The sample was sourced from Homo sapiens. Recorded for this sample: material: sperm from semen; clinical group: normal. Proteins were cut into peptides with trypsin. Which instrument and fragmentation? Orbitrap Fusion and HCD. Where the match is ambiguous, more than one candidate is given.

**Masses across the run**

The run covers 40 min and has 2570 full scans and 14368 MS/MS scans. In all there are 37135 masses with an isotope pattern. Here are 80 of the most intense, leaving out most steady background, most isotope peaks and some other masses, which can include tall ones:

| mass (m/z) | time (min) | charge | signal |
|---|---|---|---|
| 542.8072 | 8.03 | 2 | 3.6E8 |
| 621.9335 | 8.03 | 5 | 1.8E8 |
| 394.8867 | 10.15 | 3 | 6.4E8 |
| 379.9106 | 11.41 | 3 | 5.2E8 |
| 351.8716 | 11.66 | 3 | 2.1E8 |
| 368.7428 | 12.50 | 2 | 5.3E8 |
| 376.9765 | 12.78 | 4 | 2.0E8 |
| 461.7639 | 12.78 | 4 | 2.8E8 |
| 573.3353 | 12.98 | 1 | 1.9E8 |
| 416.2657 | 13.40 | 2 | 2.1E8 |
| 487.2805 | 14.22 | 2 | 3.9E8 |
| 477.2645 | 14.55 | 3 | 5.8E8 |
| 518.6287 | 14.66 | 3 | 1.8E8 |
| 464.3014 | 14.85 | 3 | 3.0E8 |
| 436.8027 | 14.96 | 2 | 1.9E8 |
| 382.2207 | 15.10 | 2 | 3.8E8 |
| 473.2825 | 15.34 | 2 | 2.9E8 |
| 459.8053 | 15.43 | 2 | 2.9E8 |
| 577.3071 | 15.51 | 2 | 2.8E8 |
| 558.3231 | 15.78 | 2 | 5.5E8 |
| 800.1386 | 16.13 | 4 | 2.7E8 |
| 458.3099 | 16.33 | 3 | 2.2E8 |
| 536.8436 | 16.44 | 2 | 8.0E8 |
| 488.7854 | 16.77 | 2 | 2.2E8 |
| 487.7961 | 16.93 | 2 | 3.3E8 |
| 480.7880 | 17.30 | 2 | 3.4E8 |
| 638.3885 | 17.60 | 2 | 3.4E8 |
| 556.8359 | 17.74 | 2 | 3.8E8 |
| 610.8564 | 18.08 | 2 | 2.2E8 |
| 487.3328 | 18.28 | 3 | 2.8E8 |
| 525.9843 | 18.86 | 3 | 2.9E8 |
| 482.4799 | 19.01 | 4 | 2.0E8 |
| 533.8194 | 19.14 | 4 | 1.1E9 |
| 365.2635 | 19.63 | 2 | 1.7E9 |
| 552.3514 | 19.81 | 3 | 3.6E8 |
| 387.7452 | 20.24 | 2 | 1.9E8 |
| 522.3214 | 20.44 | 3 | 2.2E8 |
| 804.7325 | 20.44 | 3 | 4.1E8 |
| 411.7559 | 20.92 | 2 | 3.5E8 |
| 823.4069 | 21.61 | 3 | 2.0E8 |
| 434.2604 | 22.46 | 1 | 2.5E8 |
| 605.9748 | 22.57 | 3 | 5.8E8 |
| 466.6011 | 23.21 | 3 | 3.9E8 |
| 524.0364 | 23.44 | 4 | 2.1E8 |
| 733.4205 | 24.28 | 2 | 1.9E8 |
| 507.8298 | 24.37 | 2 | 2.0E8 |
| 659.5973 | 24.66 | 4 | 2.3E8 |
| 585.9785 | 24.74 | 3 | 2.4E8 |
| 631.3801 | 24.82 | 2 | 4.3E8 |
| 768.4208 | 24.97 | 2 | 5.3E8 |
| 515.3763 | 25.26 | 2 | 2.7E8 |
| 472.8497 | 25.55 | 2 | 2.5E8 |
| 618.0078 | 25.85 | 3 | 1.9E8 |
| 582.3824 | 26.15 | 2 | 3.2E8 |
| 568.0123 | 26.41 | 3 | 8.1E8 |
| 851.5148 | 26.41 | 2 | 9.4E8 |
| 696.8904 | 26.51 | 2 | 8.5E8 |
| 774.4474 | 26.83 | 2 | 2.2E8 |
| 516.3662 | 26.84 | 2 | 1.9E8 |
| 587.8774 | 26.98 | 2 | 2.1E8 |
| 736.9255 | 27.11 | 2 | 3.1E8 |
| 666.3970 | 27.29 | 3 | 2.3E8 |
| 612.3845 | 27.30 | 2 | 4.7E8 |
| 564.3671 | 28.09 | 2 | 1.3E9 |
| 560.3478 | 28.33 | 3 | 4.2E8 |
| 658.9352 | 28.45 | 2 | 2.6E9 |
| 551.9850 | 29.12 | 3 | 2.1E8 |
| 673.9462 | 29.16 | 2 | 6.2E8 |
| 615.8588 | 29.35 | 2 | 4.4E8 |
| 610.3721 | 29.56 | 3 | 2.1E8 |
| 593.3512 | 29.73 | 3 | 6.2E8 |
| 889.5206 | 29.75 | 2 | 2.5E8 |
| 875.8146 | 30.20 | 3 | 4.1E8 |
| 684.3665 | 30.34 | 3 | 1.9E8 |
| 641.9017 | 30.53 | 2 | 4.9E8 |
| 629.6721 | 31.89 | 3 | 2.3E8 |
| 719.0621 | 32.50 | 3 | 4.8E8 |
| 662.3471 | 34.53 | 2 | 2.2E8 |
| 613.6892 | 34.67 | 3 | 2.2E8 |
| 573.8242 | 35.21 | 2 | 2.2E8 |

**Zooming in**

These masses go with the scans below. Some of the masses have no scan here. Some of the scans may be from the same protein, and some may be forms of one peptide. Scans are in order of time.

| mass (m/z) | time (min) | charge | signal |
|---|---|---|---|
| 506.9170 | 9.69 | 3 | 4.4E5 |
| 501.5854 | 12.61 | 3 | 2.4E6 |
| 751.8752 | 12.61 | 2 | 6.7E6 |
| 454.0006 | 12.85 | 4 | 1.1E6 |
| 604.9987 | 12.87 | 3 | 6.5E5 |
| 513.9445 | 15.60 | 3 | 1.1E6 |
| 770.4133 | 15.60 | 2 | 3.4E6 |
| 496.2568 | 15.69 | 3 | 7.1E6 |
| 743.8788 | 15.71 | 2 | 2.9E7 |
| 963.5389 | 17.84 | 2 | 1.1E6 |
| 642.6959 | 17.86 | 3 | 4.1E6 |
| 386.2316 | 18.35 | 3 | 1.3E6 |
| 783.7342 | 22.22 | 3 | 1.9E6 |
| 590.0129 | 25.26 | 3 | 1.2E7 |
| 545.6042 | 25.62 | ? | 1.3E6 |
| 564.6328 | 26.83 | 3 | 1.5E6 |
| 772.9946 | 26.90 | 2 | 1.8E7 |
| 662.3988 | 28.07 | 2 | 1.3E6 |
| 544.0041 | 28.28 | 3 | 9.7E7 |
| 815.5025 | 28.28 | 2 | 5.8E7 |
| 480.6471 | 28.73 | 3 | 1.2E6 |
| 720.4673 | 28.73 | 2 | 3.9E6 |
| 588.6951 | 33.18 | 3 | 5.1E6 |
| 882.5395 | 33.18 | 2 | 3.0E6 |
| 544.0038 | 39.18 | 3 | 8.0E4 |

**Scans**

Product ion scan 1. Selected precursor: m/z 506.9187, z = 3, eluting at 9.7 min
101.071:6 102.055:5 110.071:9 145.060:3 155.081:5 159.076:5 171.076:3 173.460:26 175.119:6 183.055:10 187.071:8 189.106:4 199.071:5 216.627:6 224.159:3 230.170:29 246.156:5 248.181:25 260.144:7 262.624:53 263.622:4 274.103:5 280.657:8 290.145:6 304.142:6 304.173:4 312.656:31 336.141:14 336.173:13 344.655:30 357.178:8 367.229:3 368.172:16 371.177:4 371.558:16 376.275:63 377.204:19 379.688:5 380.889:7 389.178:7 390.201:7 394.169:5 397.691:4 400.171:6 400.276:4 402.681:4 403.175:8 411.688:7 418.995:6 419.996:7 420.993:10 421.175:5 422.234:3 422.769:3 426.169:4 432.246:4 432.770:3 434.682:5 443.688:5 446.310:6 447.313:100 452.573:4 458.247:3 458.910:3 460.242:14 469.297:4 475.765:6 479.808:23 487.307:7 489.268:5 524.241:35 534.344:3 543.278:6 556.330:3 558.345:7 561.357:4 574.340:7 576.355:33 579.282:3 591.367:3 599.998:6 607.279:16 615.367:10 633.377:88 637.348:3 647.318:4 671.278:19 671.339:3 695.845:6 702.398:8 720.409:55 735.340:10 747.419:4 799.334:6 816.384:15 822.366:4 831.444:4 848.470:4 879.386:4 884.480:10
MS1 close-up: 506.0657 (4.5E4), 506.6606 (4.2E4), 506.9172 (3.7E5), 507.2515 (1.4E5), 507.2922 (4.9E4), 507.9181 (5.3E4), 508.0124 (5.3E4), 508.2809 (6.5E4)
Candidate: [+229.1629]-M[+31.9898]MM[+15.9949]QSGEAK[+229.1629], probability 0.50 / [+229.1629]-MM[+31.9898]M[+15.9949]QSGEAK[+229.1629], probability 0.40
The site of the modification is ambiguous.
Marked peaks, assuming the first: imm Q at 101.071, imm E at 102.055, y(2)(2+) at 224.159, cleaved tag at 230.170, SGE internal at 274.103, y(1) at 376.275, y(2) at 447.313, b(2) at 524.241, y(3)-H2O at 558.345, y(3) at 576.355, b(3)-CH4SO at 607.279, y(4)-H2O at 615.367, y(4) at 633.377, b(3) at 671.278, y(5)-H2O at 702.398, y(5) at 720.409, b(4)-CH4SO at 735.340, b(4) at 799.334, b(5)-CH4SO at 822.366, y(6)-NH3 at 831.444, y(6) at 848.470, b(6)-CH4SO at 879.386

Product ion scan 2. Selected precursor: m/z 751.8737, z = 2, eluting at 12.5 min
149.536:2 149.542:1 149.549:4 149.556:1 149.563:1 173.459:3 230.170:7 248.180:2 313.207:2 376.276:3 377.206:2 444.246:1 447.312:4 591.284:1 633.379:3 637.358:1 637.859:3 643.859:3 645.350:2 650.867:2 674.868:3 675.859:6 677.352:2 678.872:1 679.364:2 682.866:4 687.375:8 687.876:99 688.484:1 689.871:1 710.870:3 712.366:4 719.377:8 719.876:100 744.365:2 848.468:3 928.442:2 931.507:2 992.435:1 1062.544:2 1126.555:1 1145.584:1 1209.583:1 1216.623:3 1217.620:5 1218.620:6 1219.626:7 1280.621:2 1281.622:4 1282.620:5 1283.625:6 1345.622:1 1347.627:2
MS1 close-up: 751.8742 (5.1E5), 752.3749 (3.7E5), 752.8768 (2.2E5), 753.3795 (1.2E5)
Candidate: [+229.1629]-M[+15.9949]MM[+15.9949]QSGEAK[+229.1629], probability 0.55 / [+229.1629]-M[+15.9949]M[+15.9949]MQSGEAK[+229.1629], probability 0.35
The site of the modification is ambiguous.
Marked peaks, assuming the first: cleaved tag at 230.170, y(1) at 376.276, b(1) at 377.206, b(2)-CH4SO at 444.246, y(2) at 447.312, b(3)-CH4SO at 591.284, y(4) at 633.379, precursor-CH4SO(2+) at 719.876, y(6) at 848.468, y(7)-CH4SO at 931.507, b(7)-CH4SO at 992.435, y(8)-CH4SO at 1062.544

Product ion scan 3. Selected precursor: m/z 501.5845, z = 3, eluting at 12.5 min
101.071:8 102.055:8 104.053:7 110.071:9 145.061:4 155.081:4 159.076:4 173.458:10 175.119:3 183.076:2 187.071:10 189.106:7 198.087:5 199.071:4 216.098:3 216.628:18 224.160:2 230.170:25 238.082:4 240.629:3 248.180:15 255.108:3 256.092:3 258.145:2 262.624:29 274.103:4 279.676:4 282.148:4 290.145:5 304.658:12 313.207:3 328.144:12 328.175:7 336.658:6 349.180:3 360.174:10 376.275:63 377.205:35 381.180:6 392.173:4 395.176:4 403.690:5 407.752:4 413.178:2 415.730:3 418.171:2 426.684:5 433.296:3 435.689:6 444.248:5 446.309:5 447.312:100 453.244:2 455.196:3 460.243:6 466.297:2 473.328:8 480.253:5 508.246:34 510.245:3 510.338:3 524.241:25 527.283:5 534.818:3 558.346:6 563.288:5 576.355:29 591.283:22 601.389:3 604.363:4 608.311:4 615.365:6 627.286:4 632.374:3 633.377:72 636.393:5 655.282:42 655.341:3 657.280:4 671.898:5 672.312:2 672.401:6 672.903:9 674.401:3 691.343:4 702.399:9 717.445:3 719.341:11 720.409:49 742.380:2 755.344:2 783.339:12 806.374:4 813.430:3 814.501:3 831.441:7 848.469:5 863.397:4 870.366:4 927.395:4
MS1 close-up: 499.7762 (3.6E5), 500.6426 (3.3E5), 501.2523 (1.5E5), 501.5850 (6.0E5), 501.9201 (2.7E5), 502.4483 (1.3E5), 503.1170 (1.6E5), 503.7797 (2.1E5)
Candidate: [+229.1629]-M[+15.9949]M[+15.9949]MQSGEAK[+229.1629], probability 0.85 / [+229.1629]-M[+15.9949]MM[+15.9949]QSGEAK[+229.1629], probability 0.15
The site of the modification is ambiguous.
Marked peaks, assuming the first: imm Q at 101.071, imm E at 102.055, imm M at 104.053, SG internal at 145.061, GE-CO internal at 159.076, GE internal at 187.071, QS-H2O internal at 198.087, QS internal at 216.098, y(2)(2+) at 224.160, cleaved tag at 230.170, SGE-H2O internal at 256.092, SGE internal at 274.103, y(3)-H2O(2+) at 279.676, y(1) at 376.275, b(1) at 377.205, y(6)-H2O(2+) at 415.730, y(2) at 447.312, b(2)-CH4SO at 460.243, precursor-CH4SO(3+) at 480.253, b(2) at 524.241, y(3)-H2O at 558.346, y(3) at 576.355, b(3)-CH4SO at 591.283, y(4)-H2O at 615.365, a(3) at 627.286, y(4) at 633.377, b(3) at 655.282, y(5)-H2O at 702.399, b(4)-CH4SO at 719.341, y(5) at 720.409, a(4) at 755.344, b(4) at 783.339, b(5)-CH4SO at 806.374, y(6)-NH3 at 831.441, y(6) at 848.469, b(6)-CH4SO at 863.397, b(5) at 870.366, b(6) at 927.395

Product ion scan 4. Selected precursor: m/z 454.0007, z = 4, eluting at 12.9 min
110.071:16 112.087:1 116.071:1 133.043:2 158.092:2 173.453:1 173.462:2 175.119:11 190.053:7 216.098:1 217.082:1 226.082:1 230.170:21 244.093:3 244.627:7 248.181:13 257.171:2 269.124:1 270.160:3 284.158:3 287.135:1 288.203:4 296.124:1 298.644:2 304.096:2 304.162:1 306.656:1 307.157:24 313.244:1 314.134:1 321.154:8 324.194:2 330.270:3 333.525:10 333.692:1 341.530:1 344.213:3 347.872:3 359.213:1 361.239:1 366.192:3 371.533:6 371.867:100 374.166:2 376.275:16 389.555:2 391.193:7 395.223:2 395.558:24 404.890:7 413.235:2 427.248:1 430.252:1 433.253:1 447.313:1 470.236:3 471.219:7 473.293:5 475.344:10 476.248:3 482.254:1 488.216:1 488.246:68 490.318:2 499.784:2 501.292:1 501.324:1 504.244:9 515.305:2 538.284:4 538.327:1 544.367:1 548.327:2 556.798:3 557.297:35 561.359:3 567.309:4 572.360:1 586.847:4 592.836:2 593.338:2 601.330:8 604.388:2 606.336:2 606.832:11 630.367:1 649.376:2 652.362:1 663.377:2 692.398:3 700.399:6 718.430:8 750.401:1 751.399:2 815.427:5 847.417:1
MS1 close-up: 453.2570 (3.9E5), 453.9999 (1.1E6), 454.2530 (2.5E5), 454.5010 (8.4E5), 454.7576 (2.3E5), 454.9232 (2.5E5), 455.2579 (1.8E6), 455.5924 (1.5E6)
Candidate: [+229.1629]-NC[+57.0215]HK[+229.1629]DVIPSER, probability 0.99
Marked peaks: imm H at 110.071, imm R-NH3 at 112.087, imm C(cam) at 133.043, y(1)-NH3 at 158.092, y(1) at 175.119, SE internal at 217.082, cleaved tag at 230.170, y(4)(2+) at 244.627, y(2)-NH3 at 287.135, PSE-H2O internal at 296.124, y(2) at 304.162, PSE internal at 314.134, b(3)(2+) at 321.154, b(4)(3+) at 333.525, b(1) at 344.213, b(5)(3+) at 371.867, y(3)-NH3 at 374.166, y(3) at 391.193, b(6)(3+) at 404.890, y(4)-H2O at 470.236, y(4)-NH3 at 471.219, K[+229.1629]D internal at 473.293, a(2) at 476.248, y(4) at 488.246, b(4)(2+) at 499.784, b(2) at 504.244, b(5)(2+) at 557.297, K[+229.1629]DV internal at 572.360, y(8)(2+) at 586.847, y(5) at 601.330, b(6)(2+) at 606.832, b(7)(2+) at 663.377, y(6) at 700.399, y(7) at 815.427

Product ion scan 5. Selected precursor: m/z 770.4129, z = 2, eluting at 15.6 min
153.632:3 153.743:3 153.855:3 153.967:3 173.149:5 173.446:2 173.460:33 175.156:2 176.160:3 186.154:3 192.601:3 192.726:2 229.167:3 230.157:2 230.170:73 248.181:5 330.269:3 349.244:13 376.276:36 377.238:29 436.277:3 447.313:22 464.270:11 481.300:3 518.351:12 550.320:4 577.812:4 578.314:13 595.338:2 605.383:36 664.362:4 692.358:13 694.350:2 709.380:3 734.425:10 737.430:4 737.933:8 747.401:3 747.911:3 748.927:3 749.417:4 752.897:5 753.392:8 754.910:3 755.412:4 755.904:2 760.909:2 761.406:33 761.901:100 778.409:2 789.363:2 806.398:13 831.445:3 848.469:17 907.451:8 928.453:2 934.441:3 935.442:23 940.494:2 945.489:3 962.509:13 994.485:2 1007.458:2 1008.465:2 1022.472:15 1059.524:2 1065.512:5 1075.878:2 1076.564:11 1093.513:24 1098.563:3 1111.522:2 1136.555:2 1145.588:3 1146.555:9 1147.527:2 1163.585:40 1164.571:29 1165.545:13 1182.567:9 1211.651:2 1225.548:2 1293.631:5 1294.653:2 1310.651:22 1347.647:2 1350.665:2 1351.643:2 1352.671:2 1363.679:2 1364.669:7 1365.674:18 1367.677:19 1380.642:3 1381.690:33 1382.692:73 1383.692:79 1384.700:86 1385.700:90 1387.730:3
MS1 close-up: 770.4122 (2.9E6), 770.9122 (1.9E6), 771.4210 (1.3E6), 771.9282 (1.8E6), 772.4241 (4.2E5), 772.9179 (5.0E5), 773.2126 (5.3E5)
Candidate: [+229.1629]-FSNNNESAAK[+229.1629], probability 0.99
Marked peaks: cleaved tag at 230.170, a(1) at 349.244, y(1) at 376.276, b(1) at 377.238, a(2) at 436.277, y(2) at 447.313, b(2) at 464.270, y(3) at 518.351, a(3) at 550.320, b(3) at 578.314, y(4) at 605.383, a(4) at 664.362, b(4) at 692.358, y(5) at 734.425, precursor-H2O(2+) at 761.406, precursor-NH3(2+) at 761.901, a(5) at 778.409, b(5) at 806.398, y(6)-NH3 at 831.445, y(6) at 848.469, a(6) at 907.451, b(6) at 935.442, y(7)-NH3 at 945.489, y(7) at 962.509, a(7) at 994.485, b(7) at 1022.472, y(8)-NH3 at 1059.524, a(8) at 1065.512, b(8) at 1093.513, b(9)-NH3 at 1147.527, y(9) at 1163.585

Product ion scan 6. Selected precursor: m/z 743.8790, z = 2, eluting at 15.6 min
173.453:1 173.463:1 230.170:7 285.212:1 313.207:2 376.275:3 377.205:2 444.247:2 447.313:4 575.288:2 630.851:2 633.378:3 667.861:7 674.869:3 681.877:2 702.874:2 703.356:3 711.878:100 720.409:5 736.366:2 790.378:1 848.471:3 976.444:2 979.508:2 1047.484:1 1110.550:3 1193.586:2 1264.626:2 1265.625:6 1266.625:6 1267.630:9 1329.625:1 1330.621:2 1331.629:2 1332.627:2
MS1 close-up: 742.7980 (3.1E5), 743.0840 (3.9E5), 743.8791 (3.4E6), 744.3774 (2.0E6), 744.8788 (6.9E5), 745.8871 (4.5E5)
Against scan 3, this peptide measures about 15.99 Da lighter. Recurring here: that scan's b(1), y(1), y(2), y(4), y(5) and y(6).
Candidate: [+229.1629]-M[+15.9949]MMQSGEAK[+229.1629], probability 0.90
Marked peaks: cleaved tag at 230.170, y(1) at 376.275, b(1) at 377.205, b(2)-CH4SO at 444.247, y(2) at 447.313, b(3)-CH4SO at 575.288, y(4) at 633.378, precursor-CH4SO(2+) at 711.878, y(5) at 720.409, b(5)-CH4SO at 790.378, y(6) at 848.471, b(7)-CH4SO at 976.444, y(7) at 979.508, b(8)-CH4SO at 1047.484, y(8) at 1110.550

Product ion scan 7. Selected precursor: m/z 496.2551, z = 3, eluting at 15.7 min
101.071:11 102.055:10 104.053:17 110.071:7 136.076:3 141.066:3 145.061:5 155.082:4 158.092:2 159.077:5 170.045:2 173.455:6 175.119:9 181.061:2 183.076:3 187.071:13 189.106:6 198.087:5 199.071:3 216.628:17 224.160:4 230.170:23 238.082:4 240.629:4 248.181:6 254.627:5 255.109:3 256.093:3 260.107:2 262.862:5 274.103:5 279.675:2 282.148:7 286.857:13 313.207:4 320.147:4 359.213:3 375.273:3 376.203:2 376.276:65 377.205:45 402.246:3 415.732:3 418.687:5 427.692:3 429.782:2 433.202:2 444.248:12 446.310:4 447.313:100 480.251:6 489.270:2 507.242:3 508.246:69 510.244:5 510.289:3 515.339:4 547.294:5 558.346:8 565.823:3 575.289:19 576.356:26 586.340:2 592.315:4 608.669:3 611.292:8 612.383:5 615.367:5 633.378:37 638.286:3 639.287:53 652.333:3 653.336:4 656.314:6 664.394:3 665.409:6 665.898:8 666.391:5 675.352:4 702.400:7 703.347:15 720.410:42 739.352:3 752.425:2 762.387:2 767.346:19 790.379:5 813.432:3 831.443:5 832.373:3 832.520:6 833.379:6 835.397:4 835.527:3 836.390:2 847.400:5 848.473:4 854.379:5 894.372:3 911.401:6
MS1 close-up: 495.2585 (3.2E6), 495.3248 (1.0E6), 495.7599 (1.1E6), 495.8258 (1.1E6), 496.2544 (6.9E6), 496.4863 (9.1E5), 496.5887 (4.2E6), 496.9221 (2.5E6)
The same neutral mass as scan 6, in a different charge state and at about the same time. The peaks in common include that scan's b(1), y(1), y(2), y(4), y(5) and y(6).
Candidate: [+229.1629]-M[+15.9949]MMQSGEAK[+229.1629], probability 0.99
Marked peaks: imm Q at 101.071, imm E at 102.055, imm M at 104.053, SG internal at 145.061, GE-CO internal at 159.077, GE internal at 187.071, y(2)(2+) at 224.160, cleaved tag at 230.170, SGE-H2O internal at 256.093, MQ internal at 260.107, SGE internal at 274.103, y(3)-H2O(2+) at 279.675, y(1) at 376.276, b(1) at 377.205, y(6)-H2O(2+) at 415.732, b(2)-CH4SO at 444.248, y(2) at 447.313, a(2) at 480.251, b(2) at 508.246, y(3)-H2O at 558.346, b(3)-CH4SO at 575.289, y(3) at 576.356, a(3) at 611.292, y(4)-H2O at 615.367, y(4) at 633.378, b(3) at 639.287, y(5)-H2O at 702.400, b(4)-CH4SO at 703.347, y(5) at 720.410, a(4) at 739.352, b(4) at 767.346, b(5)-CH4SO at 790.379, y(6)-NH3 at 831.443, b(6)-CH4SO at 847.400, y(6) at 848.473, b(5) at 854.379, b(6)-NH3 at 894.372, b(6) at 911.401

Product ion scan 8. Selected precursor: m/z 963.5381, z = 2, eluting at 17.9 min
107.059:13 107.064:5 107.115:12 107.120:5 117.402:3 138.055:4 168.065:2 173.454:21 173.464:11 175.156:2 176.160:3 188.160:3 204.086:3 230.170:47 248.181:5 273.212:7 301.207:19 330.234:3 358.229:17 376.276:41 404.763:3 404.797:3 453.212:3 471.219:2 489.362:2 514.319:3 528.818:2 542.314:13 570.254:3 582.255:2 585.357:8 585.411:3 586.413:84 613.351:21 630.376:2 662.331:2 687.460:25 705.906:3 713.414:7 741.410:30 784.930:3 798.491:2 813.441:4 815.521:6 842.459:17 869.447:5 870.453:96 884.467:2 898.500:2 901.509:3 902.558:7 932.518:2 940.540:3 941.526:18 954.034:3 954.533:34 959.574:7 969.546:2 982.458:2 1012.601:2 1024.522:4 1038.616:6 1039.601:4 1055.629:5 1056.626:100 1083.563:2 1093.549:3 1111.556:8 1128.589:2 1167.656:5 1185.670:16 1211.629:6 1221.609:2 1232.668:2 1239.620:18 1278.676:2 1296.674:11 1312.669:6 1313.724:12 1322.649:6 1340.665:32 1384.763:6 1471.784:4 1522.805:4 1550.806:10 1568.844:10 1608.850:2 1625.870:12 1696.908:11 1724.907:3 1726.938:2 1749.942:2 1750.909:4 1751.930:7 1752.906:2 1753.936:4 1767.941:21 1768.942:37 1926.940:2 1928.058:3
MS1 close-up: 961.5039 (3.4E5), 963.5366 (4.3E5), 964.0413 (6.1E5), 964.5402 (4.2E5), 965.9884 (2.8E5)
Candidate: [+229.1629]-AGPSAQEPGSQTPLK[+229.1629], probability 0.99
Marked peaks: cleaved tag at 230.170, a(1) at 273.212, b(1) at 301.207, a(2) at 330.234, b(2) at 358.229, y(1) at 376.276, PGSQT internal at 471.219, y(2) at 489.362, a(4) at 514.319, y(8)(2+) at 528.818, b(4) at 542.314, a(5) at 585.357, y(3) at 586.413, b(5) at 613.351, y(4) at 687.460, a(6) at 713.414, b(6) at 741.410, y(13)(2+) at 784.930, y(5)-NH3 at 798.491, y(14)(2+) at 813.441, y(5) at 815.521, a(7) at 842.459, b(7) at 870.453, y(6) at 902.558, precursor-H2O(2+) at 954.533, y(7) at 959.574, b(9) at 1024.522, y(8)-H2O at 1038.616, y(8)-NH3 at 1039.601, y(8) at 1056.626, a(10) at 1083.563, b(10)-H2O at 1093.549, b(10) at 1111.556, y(9)-H2O at 1167.656, y(9) at 1185.670, a(11) at 1211.629, b(11)-H2O at 1221.609, b(11) at 1239.620, a(12) at 1312.669, y(10) at 1313.724, b(12)-H2O at 1322.649, b(12) at 1340.665, y(11) at 1384.763, y(12) at 1471.784, a(14) at 1522.805, b(14) at 1550.806, y(13) at 1568.844, y(14)-NH3 at 1608.850, y(14) at 1625.870

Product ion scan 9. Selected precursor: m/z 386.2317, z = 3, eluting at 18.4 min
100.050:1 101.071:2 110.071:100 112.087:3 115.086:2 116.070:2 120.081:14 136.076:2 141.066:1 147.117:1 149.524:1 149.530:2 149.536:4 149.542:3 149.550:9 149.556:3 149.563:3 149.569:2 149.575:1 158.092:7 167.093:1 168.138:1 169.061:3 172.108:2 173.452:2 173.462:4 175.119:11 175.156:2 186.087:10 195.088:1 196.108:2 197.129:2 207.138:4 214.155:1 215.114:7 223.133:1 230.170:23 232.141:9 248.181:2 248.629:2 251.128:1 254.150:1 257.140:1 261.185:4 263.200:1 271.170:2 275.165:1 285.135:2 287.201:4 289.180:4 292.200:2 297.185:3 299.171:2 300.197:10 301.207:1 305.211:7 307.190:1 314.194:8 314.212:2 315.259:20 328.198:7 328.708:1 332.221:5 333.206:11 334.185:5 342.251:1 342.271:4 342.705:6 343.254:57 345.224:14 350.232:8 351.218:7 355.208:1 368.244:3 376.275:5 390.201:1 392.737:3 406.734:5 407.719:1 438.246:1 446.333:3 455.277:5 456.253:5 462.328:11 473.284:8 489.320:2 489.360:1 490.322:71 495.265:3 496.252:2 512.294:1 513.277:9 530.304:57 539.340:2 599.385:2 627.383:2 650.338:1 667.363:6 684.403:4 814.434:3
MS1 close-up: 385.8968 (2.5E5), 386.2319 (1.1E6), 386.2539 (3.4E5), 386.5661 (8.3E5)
Candidate: [+229.1629]-IFHGQLGR, probability 0.99
Marked peaks: imm Q at 101.071, imm H at 110.071, imm R-NH3 at 112.087, imm F at 120.081, y(1)-NH3 at 158.092, HG-CO internal at 167.093, y(1) at 175.119, GQ internal at 186.087, HG internal at 195.088, y(2)-NH3 at 215.114, cleaved tag at 230.170, y(2) at 232.141, y(5)-NH3(2+) at 257.140, FH internal at 285.135, GQL internal at 299.171, b(3)(2+) at 314.194, a(1) at 315.259, y(3)-NH3 at 328.198, y(6)(2+) at 334.185, b(4)(2+) at 342.705, b(1) at 343.254, y(3) at 345.224, b(5)(2+) at 406.734, y(7)(2+) at 407.719, y(4)-NH3 at 456.253, a(2) at 462.328, y(4) at 473.284, b(2) at 490.322, y(5)-NH3 at 513.277, y(5) at 530.304, a(3) at 599.385, b(3) at 627.383, y(6)-NH3 at 650.338, y(6) at 667.363, b(4) at 684.403, y(7) at 814.434

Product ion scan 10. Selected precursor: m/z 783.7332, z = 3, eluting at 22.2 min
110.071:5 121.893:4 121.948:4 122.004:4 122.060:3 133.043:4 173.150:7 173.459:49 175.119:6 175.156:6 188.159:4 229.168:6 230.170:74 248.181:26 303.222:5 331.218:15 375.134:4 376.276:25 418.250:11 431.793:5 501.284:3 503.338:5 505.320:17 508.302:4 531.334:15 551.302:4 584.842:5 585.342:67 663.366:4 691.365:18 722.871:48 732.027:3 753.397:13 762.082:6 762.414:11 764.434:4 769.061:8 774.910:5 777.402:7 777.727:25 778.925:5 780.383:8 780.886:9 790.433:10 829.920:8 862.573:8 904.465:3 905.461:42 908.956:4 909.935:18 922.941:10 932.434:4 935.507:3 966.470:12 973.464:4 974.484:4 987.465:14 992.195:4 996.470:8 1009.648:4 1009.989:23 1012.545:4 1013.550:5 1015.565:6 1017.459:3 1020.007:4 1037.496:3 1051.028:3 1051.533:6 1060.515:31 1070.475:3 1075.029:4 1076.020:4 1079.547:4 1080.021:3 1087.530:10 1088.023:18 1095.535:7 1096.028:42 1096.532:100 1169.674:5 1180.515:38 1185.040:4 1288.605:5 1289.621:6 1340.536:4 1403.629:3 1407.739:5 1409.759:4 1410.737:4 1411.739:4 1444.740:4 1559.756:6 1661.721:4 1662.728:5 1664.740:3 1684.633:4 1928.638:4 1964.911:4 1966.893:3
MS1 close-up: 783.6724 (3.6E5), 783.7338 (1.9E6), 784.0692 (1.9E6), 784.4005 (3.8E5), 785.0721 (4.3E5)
Candidate: [+229.1629]-TSLC[+57.0215]VDC[+57.0215]DC[+57.0215]FK[+229.1629]EK[+229.1629], probability 0.99
Marked peaks: imm C(cam) at 133.043, cleaved tag at 230.170, a(1) at 303.222, b(1) at 331.218, C[+57.0215]VD internal at 375.134, y(1) at 376.276, b(2) at 418.250, y(3)(2+) at 431.793, a(3) at 503.338, y(2) at 505.320, b(3) at 531.334, y(5)(2+) at 585.342, a(4) at 663.366, b(4) at 691.365, y(7)(2+) at 722.871, precursor-H2O(3+) at 777.727, y(8)(2+) at 780.383, y(8)(2+) 13C at 780.886, b(5) at 790.433, y(9)(2+) at 829.920, y(3) at 862.573, b(6) at 905.461, y(10)(2+) at 909.935, b(11)(2+) at 922.941, y(11)(2+) at 966.470, b(12)(2+) at 987.465, y(4) at 1009.648, y(12)(2+) at 1009.989, y(5) at 1169.674, b(8) at 1180.515, b(9) at 1340.536, y(7) at 1444.740, y(8) at 1559.756

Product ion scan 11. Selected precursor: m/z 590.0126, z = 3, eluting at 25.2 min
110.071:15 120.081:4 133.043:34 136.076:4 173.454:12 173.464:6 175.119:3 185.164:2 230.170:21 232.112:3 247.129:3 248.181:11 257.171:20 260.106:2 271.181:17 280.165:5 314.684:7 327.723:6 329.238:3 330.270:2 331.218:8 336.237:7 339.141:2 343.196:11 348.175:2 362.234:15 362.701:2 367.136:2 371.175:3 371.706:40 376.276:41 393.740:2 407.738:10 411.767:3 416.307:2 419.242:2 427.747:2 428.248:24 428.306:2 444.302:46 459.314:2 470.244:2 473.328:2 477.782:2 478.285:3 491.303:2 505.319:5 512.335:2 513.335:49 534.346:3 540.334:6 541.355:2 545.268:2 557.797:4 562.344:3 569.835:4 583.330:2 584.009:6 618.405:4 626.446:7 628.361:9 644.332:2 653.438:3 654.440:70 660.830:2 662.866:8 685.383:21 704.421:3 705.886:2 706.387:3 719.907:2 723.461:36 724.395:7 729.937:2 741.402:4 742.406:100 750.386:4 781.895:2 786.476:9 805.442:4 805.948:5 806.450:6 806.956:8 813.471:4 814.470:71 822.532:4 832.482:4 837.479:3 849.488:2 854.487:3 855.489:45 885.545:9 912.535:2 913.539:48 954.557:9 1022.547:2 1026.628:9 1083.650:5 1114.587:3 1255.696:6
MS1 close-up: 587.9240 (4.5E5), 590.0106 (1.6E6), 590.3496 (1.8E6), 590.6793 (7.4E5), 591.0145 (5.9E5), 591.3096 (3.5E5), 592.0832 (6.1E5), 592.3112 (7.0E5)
Candidate: [+229.1629]-TLPLC[+57.0215]VIGGDHK[+229.1629], probability 0.99
Marked peaks: imm H at 110.071, imm C(cam) at 133.043, cleaved tag at 230.170, C[+57.0215]V-CO internal at 232.112, y(2)(2+) at 257.171, C[+57.0215]V internal at 260.106, y(3)(2+) at 314.684, b(1) at 331.218, y(4)(2+) at 343.196, y(5)-H2O(2+) at 362.701, GGDH internal at 367.136, PLC[+57.0215] internal at 371.175, y(5)(2+) at 371.706, y(1) at 376.276, a(2) at 416.307, y(6)-H2O(2+) at 419.242, y(6)(2+) at 428.248, b(2) at 444.302, PLC[+57.0215]V internal at 470.244, y(7)(2+) at 477.782, y(7)(2+) 13C at 478.285, y(2) at 513.335, b(3) at 541.355, y(8)(2+) at 557.797, PLC[+57.0215]VI internal at 583.330, precursor-H2O(3+) at 584.009, a(4) at 626.446, y(3) at 628.361, b(4) at 654.440, y(10)(2+) at 662.866, y(4) at 685.383, y(5)-H2O at 724.395, y(5) at 742.406, a(5) at 786.476, b(5) at 814.470, y(6)-H2O at 837.479, y(6) at 855.489, a(6) at 885.545, b(6) at 913.539, y(7) at 954.557, b(7) at 1026.628, b(8) at 1083.650, y(8) at 1114.587, b(10) at 1255.696

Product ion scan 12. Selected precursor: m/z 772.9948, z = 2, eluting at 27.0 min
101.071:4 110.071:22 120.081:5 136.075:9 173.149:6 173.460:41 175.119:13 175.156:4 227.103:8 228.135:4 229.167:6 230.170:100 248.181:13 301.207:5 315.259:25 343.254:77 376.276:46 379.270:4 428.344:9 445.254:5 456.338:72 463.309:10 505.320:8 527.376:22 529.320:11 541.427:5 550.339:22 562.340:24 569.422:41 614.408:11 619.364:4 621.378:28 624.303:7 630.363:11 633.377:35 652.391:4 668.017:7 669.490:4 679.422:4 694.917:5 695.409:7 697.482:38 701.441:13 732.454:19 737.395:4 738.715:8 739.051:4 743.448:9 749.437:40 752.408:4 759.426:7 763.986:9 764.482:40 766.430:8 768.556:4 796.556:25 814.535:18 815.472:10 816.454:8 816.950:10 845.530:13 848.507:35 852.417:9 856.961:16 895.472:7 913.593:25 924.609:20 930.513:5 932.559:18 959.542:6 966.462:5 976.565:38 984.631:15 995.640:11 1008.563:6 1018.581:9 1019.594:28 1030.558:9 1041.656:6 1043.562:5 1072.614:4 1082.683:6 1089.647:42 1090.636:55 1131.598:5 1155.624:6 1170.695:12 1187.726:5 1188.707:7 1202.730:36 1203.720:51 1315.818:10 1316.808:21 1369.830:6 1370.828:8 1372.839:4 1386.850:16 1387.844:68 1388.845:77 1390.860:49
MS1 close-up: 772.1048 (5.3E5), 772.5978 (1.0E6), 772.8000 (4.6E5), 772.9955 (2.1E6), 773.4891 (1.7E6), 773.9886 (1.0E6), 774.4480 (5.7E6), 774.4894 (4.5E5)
Candidate: [+229.1629]-LLLQVQASSK[+229.1629], probability 0.99
Marked peaks: imm Q at 101.071, cleaved tag at 230.170, a(1) at 315.259, b(1) at 343.254, y(1) at 376.276, a(2) at 428.344, b(2) at 456.338, y(2) at 463.309, a(3) at 541.427, y(3) at 550.339, b(3) at 569.422, y(4) at 621.378, a(4) at 669.490, b(4) at 697.482, y(5) at 749.437, precursor-H2O(2+) at 763.986, precursor-NH3(2+) at 764.482, a(5) at 768.556, b(5) at 796.556, y(6) at 848.507, b(6) at 924.609, y(7)-NH3 at 959.542, y(7) at 976.565, b(7) at 995.640, y(8)-NH3 at 1072.614, b(8) at 1082.683, y(8) at 1089.647, y(9) at 1202.730

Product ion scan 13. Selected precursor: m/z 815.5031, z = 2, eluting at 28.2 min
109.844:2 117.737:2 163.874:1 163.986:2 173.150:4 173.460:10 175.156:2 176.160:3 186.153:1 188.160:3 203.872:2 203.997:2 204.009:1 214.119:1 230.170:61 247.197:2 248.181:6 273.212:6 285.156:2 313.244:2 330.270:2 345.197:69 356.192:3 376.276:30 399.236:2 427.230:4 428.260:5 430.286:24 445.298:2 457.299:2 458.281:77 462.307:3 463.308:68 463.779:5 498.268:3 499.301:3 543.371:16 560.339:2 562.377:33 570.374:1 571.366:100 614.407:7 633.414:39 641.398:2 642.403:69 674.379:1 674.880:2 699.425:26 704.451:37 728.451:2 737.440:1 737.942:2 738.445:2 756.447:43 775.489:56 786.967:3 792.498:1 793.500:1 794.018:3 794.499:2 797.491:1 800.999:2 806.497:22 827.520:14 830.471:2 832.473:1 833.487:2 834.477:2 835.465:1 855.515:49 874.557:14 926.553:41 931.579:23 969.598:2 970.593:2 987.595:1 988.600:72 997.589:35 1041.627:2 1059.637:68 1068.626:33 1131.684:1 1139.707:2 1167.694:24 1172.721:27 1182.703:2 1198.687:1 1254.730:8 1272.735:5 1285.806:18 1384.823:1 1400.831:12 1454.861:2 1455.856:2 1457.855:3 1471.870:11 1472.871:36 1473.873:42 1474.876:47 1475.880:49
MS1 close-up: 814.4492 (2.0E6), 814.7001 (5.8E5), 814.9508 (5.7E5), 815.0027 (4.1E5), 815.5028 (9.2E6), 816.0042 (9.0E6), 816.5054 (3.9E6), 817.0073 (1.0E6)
Candidate: [+229.1629]-DLLAGGVAAAVSK[+229.1629], probability 0.99
Marked peaks: GGV internal at 214.119, cleaved tag at 230.170, AGGV internal at 285.156, b(1) at 345.197, y(1) at 376.276, a(2) at 430.286, y(2)-H2O at 445.298, b(2) at 458.281, y(2) at 463.308, a(3) at 543.371, y(3) at 562.377, b(3) at 571.366, a(4) at 614.407, y(4) at 633.414, b(4) at 642.403, b(5) at 699.425, y(5) at 704.451, a(6) at 728.451, b(6) at 756.447, y(6) at 775.489, precursor-H2O(2+) at 806.497, a(7) at 827.520, b(7) at 855.515, y(7) at 874.557, b(8) at 926.553, y(8) at 931.579, a(9) at 969.598, y(9)-H2O at 970.593, y(9) at 988.600, b(9) at 997.589, y(10)-H2O at 1041.627, y(10) at 1059.637, b(10) at 1068.626, a(11) at 1139.707, b(11) at 1167.694, y(11) at 1172.721, b(12) at 1254.730, y(12) at 1285.806

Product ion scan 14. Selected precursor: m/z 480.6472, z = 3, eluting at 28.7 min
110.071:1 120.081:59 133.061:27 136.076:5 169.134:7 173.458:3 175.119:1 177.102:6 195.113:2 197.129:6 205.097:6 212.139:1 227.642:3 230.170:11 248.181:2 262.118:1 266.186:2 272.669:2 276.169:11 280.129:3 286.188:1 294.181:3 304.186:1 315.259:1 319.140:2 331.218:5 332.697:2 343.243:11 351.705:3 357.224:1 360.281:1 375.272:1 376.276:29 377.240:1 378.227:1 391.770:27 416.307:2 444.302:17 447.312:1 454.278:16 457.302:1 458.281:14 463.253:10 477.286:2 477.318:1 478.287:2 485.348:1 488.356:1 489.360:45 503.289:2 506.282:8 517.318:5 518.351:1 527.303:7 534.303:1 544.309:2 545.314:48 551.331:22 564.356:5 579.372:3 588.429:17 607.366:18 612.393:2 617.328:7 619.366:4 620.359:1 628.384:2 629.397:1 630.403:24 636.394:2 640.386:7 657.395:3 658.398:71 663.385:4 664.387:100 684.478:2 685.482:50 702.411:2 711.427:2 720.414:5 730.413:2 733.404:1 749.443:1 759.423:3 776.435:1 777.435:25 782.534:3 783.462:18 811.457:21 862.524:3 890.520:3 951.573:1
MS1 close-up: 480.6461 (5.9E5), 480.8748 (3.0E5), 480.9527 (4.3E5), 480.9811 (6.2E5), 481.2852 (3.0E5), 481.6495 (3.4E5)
Candidate: [+229.1629]-LDSLPPVIK[+229.1629], probability 0.99
Marked peaks: cleaved tag at 230.170, PPV internal at 294.181, a(1) at 315.259, y(4)(2+) at 343.243, y(1) at 376.276, y(5)(2+) at 391.770, b(2) at 458.281, y(2) at 489.360, a(3) at 517.318, b(3)-H2O at 527.303, b(3) at 545.314, y(3) at 588.429, a(4) at 630.403, b(4)-H2O at 640.386, b(4) at 658.398, y(4) at 685.482, y(5) at 782.534, b(7) at 951.573

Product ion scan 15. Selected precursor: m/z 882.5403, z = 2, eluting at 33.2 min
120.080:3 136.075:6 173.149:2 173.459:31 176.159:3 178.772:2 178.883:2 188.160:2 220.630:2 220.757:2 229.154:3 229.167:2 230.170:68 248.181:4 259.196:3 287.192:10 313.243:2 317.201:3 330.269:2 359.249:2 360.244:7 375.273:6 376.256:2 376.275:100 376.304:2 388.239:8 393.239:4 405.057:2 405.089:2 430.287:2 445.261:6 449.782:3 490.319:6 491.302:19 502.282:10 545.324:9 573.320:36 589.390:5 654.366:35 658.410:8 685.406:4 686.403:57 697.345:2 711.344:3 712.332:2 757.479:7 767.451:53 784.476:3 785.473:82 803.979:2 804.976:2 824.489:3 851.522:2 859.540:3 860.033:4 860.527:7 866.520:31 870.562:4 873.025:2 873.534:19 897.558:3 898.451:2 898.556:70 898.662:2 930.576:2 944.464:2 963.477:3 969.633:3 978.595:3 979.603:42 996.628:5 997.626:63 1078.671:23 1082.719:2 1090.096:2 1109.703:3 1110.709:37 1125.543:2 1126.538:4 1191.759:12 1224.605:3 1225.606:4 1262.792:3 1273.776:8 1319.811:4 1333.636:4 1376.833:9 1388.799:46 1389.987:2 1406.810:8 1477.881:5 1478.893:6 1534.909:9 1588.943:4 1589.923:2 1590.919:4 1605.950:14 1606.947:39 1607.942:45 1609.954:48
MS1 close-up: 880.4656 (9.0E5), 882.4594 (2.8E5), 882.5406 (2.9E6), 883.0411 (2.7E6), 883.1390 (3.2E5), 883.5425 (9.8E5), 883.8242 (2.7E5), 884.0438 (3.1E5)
Candidate: [+229.1629]-GTGGALVLVLYDK[+229.1629], probability 0.99
Marked peaks: imm Y at 136.075, cleaved tag at 230.170, a(1) at 259.196, b(1) at 287.192, y(1)-NH3 at 359.249, a(2) at 360.244, y(1) at 376.275, b(2) at 388.239, b(3) at 445.261, y(2) at 491.302, b(4) at 502.282, a(5) at 545.324, b(5) at 573.320, y(3) at 654.366, a(6) at 658.410, b(6) at 686.403, a(7) at 757.479, y(4) at 767.451, b(7) at 785.473, y(5) at 866.520, a(8) at 870.562, precursor-H2O(2+) at 873.534, b(8) at 898.556, a(9) at 969.633, y(6) at 979.603, b(9) at 997.626, y(7) at 1078.671, a(10) at 1082.719, b(10) at 1110.709, y(8) at 1191.759, y(9) at 1262.792, b(11) at 1273.776, y(10) at 1319.811, y(11) at 1376.833, b(12) at 1388.799, y(12) at 1477.881, y(12) 13C at 1478.893

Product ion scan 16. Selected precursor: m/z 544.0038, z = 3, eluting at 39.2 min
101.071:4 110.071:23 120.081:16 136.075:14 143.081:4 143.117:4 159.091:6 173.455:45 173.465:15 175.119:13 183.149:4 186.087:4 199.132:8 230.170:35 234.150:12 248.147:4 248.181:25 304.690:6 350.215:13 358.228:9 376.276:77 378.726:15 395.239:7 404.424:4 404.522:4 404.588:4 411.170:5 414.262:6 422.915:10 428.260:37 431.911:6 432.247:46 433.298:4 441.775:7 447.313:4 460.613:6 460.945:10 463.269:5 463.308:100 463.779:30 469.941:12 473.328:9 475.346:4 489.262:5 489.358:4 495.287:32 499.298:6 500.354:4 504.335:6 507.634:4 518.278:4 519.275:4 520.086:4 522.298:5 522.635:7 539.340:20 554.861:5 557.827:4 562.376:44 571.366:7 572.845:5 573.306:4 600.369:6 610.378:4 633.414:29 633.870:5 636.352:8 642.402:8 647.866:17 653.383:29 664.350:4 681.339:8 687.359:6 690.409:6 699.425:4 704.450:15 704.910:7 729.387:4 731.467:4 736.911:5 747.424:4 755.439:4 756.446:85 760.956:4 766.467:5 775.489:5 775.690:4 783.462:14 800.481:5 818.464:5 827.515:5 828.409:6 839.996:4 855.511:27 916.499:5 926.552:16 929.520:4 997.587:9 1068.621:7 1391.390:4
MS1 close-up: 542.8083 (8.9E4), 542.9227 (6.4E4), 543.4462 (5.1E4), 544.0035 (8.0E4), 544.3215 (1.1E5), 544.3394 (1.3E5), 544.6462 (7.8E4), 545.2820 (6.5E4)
Same neutral mass as scan 13, at another charge, but 11 min later. Recurring here: that scan's b(9), b(10), y(1), y(2), y(3), y(4), y(5) and y(6).
Candidate: [+229.1629]-DLLAGGVAAAVSK[+229.1629], probability 0.99
Marked peaks: AGG internal at 186.087, cleaved tag at 230.170, y(1) at 376.276, y(2) at 463.308, y(3) at 562.376, b(3) at 571.366, y(4) at 633.414, b(4) at 642.402, b(5) at 699.425, y(5) at 704.450, b(6) at 756.446, y(6) at 775.489, a(7) at 827.515, b(7) at 855.511, b(8) at 926.552, b(9) at 997.587, b(10) at 1068.621

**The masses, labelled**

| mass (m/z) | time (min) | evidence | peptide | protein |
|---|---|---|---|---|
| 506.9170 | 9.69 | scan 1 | [+229.1629]-M[+31.9898]MM[+15.9949]QSGEAK[+229.1629] (site uncertain) | SLC25A31 |
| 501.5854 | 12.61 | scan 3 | [+229.1629]-M[+15.9949]M[+15.9949]MQSGEAK[+229.1629] (site uncertain) | SLC25A31 |
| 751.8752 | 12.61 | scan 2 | [+229.1629]-M[+15.9949]MM[+15.9949]QSGEAK[+229.1629] (site uncertain) | SLC25A31 |
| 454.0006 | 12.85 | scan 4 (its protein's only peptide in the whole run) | [+229.1629]-NC[+57.0215]HK[+229.1629]DVIPSER | CFAP47 (rests on one peptide) |
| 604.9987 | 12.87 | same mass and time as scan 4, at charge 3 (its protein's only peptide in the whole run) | [+229.1629]-NC[+57.0215]HK[+229.1629]DVIPSER | CFAP47 (rests on one peptide) |
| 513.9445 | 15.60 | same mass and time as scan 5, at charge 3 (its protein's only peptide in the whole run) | [+229.1629]-FSNNNESAAK[+229.1629] | DNAL4 (rests on one peptide) |
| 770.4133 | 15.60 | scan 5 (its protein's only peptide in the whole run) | [+229.1629]-FSNNNESAAK[+229.1629] | DNAL4 (rests on one peptide) |
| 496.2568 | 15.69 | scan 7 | [+229.1629]-M[+15.9949]MMQSGEAK[+229.1629] | SLC25A31 |
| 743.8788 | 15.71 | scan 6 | [+229.1629]-M[+15.9949]MMQSGEAK[+229.1629] | SLC25A31 |
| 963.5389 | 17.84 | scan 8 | [+229.1629]-AGPSAQEPGSQTPLK[+229.1629] | SPAG9 |
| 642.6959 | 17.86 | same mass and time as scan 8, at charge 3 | [+229.1629]-AGPSAQEPGSQTPLK[+229.1629] | SPAG9 |
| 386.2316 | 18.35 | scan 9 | [+229.1629]-IFHGQLGR | LIPI |
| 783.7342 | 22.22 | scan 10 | [+229.1629]-TSLC[+57.0215]VDC[+57.0215]DC[+57.0215]FK[+229.1629]EK[+229.1629] | LIPI |
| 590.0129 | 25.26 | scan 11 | [+229.1629]-TLPLC[+57.0215]VIGGDHK[+229.1629] | NUP37 |
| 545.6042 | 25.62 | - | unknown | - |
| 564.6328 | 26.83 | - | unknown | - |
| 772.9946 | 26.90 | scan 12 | [+229.1629]-LLLQVQASSK[+229.1629] | SLC25A31 |
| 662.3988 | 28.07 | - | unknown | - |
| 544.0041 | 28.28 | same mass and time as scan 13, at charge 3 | [+229.1629]-DLLAGGVAAAVSK[+229.1629] | SLC25A31 |
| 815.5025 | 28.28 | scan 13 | [+229.1629]-DLLAGGVAAAVSK[+229.1629] | SLC25A31 |
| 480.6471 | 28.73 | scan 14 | [+229.1629]-LDSLPPVIK[+229.1629] | NUP37 |
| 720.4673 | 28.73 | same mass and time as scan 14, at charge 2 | [+229.1629]-LDSLPPVIK[+229.1629] | NUP37 |
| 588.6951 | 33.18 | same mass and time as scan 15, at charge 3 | [+229.1629]-GTGGALVLVLYDK[+229.1629] | SLC25A31 |
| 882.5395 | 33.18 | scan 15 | [+229.1629]-GTGGALVLVLYDK[+229.1629] | SLC25A31 |
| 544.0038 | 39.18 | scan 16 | [+229.1629]-DLLAGGVAAAVSK[+229.1629] | SLC25A31 |

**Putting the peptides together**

- Scans 1, 2, 3, 6, 7, 12, 13, 15 and 16: 4 peptides of ADP/ATP translocase 4 (SLC25A31, Q9H0C2). These scans cover residues 23-35, 46-55, 250-258 and 291-303 of its 315 residues.
- Scans 9 and 10: 2 peptides of Lipase member I (LIPI, Q6XZB0). These scans cover residues 171-178 and 283-295 of its 460 residues.
- Scans 11 and 14: 2 peptides of Nucleoporin Nup37 (NUP37, Q8NFH4). These scans cover residues 86-94 and 307-318 of its 326 residues.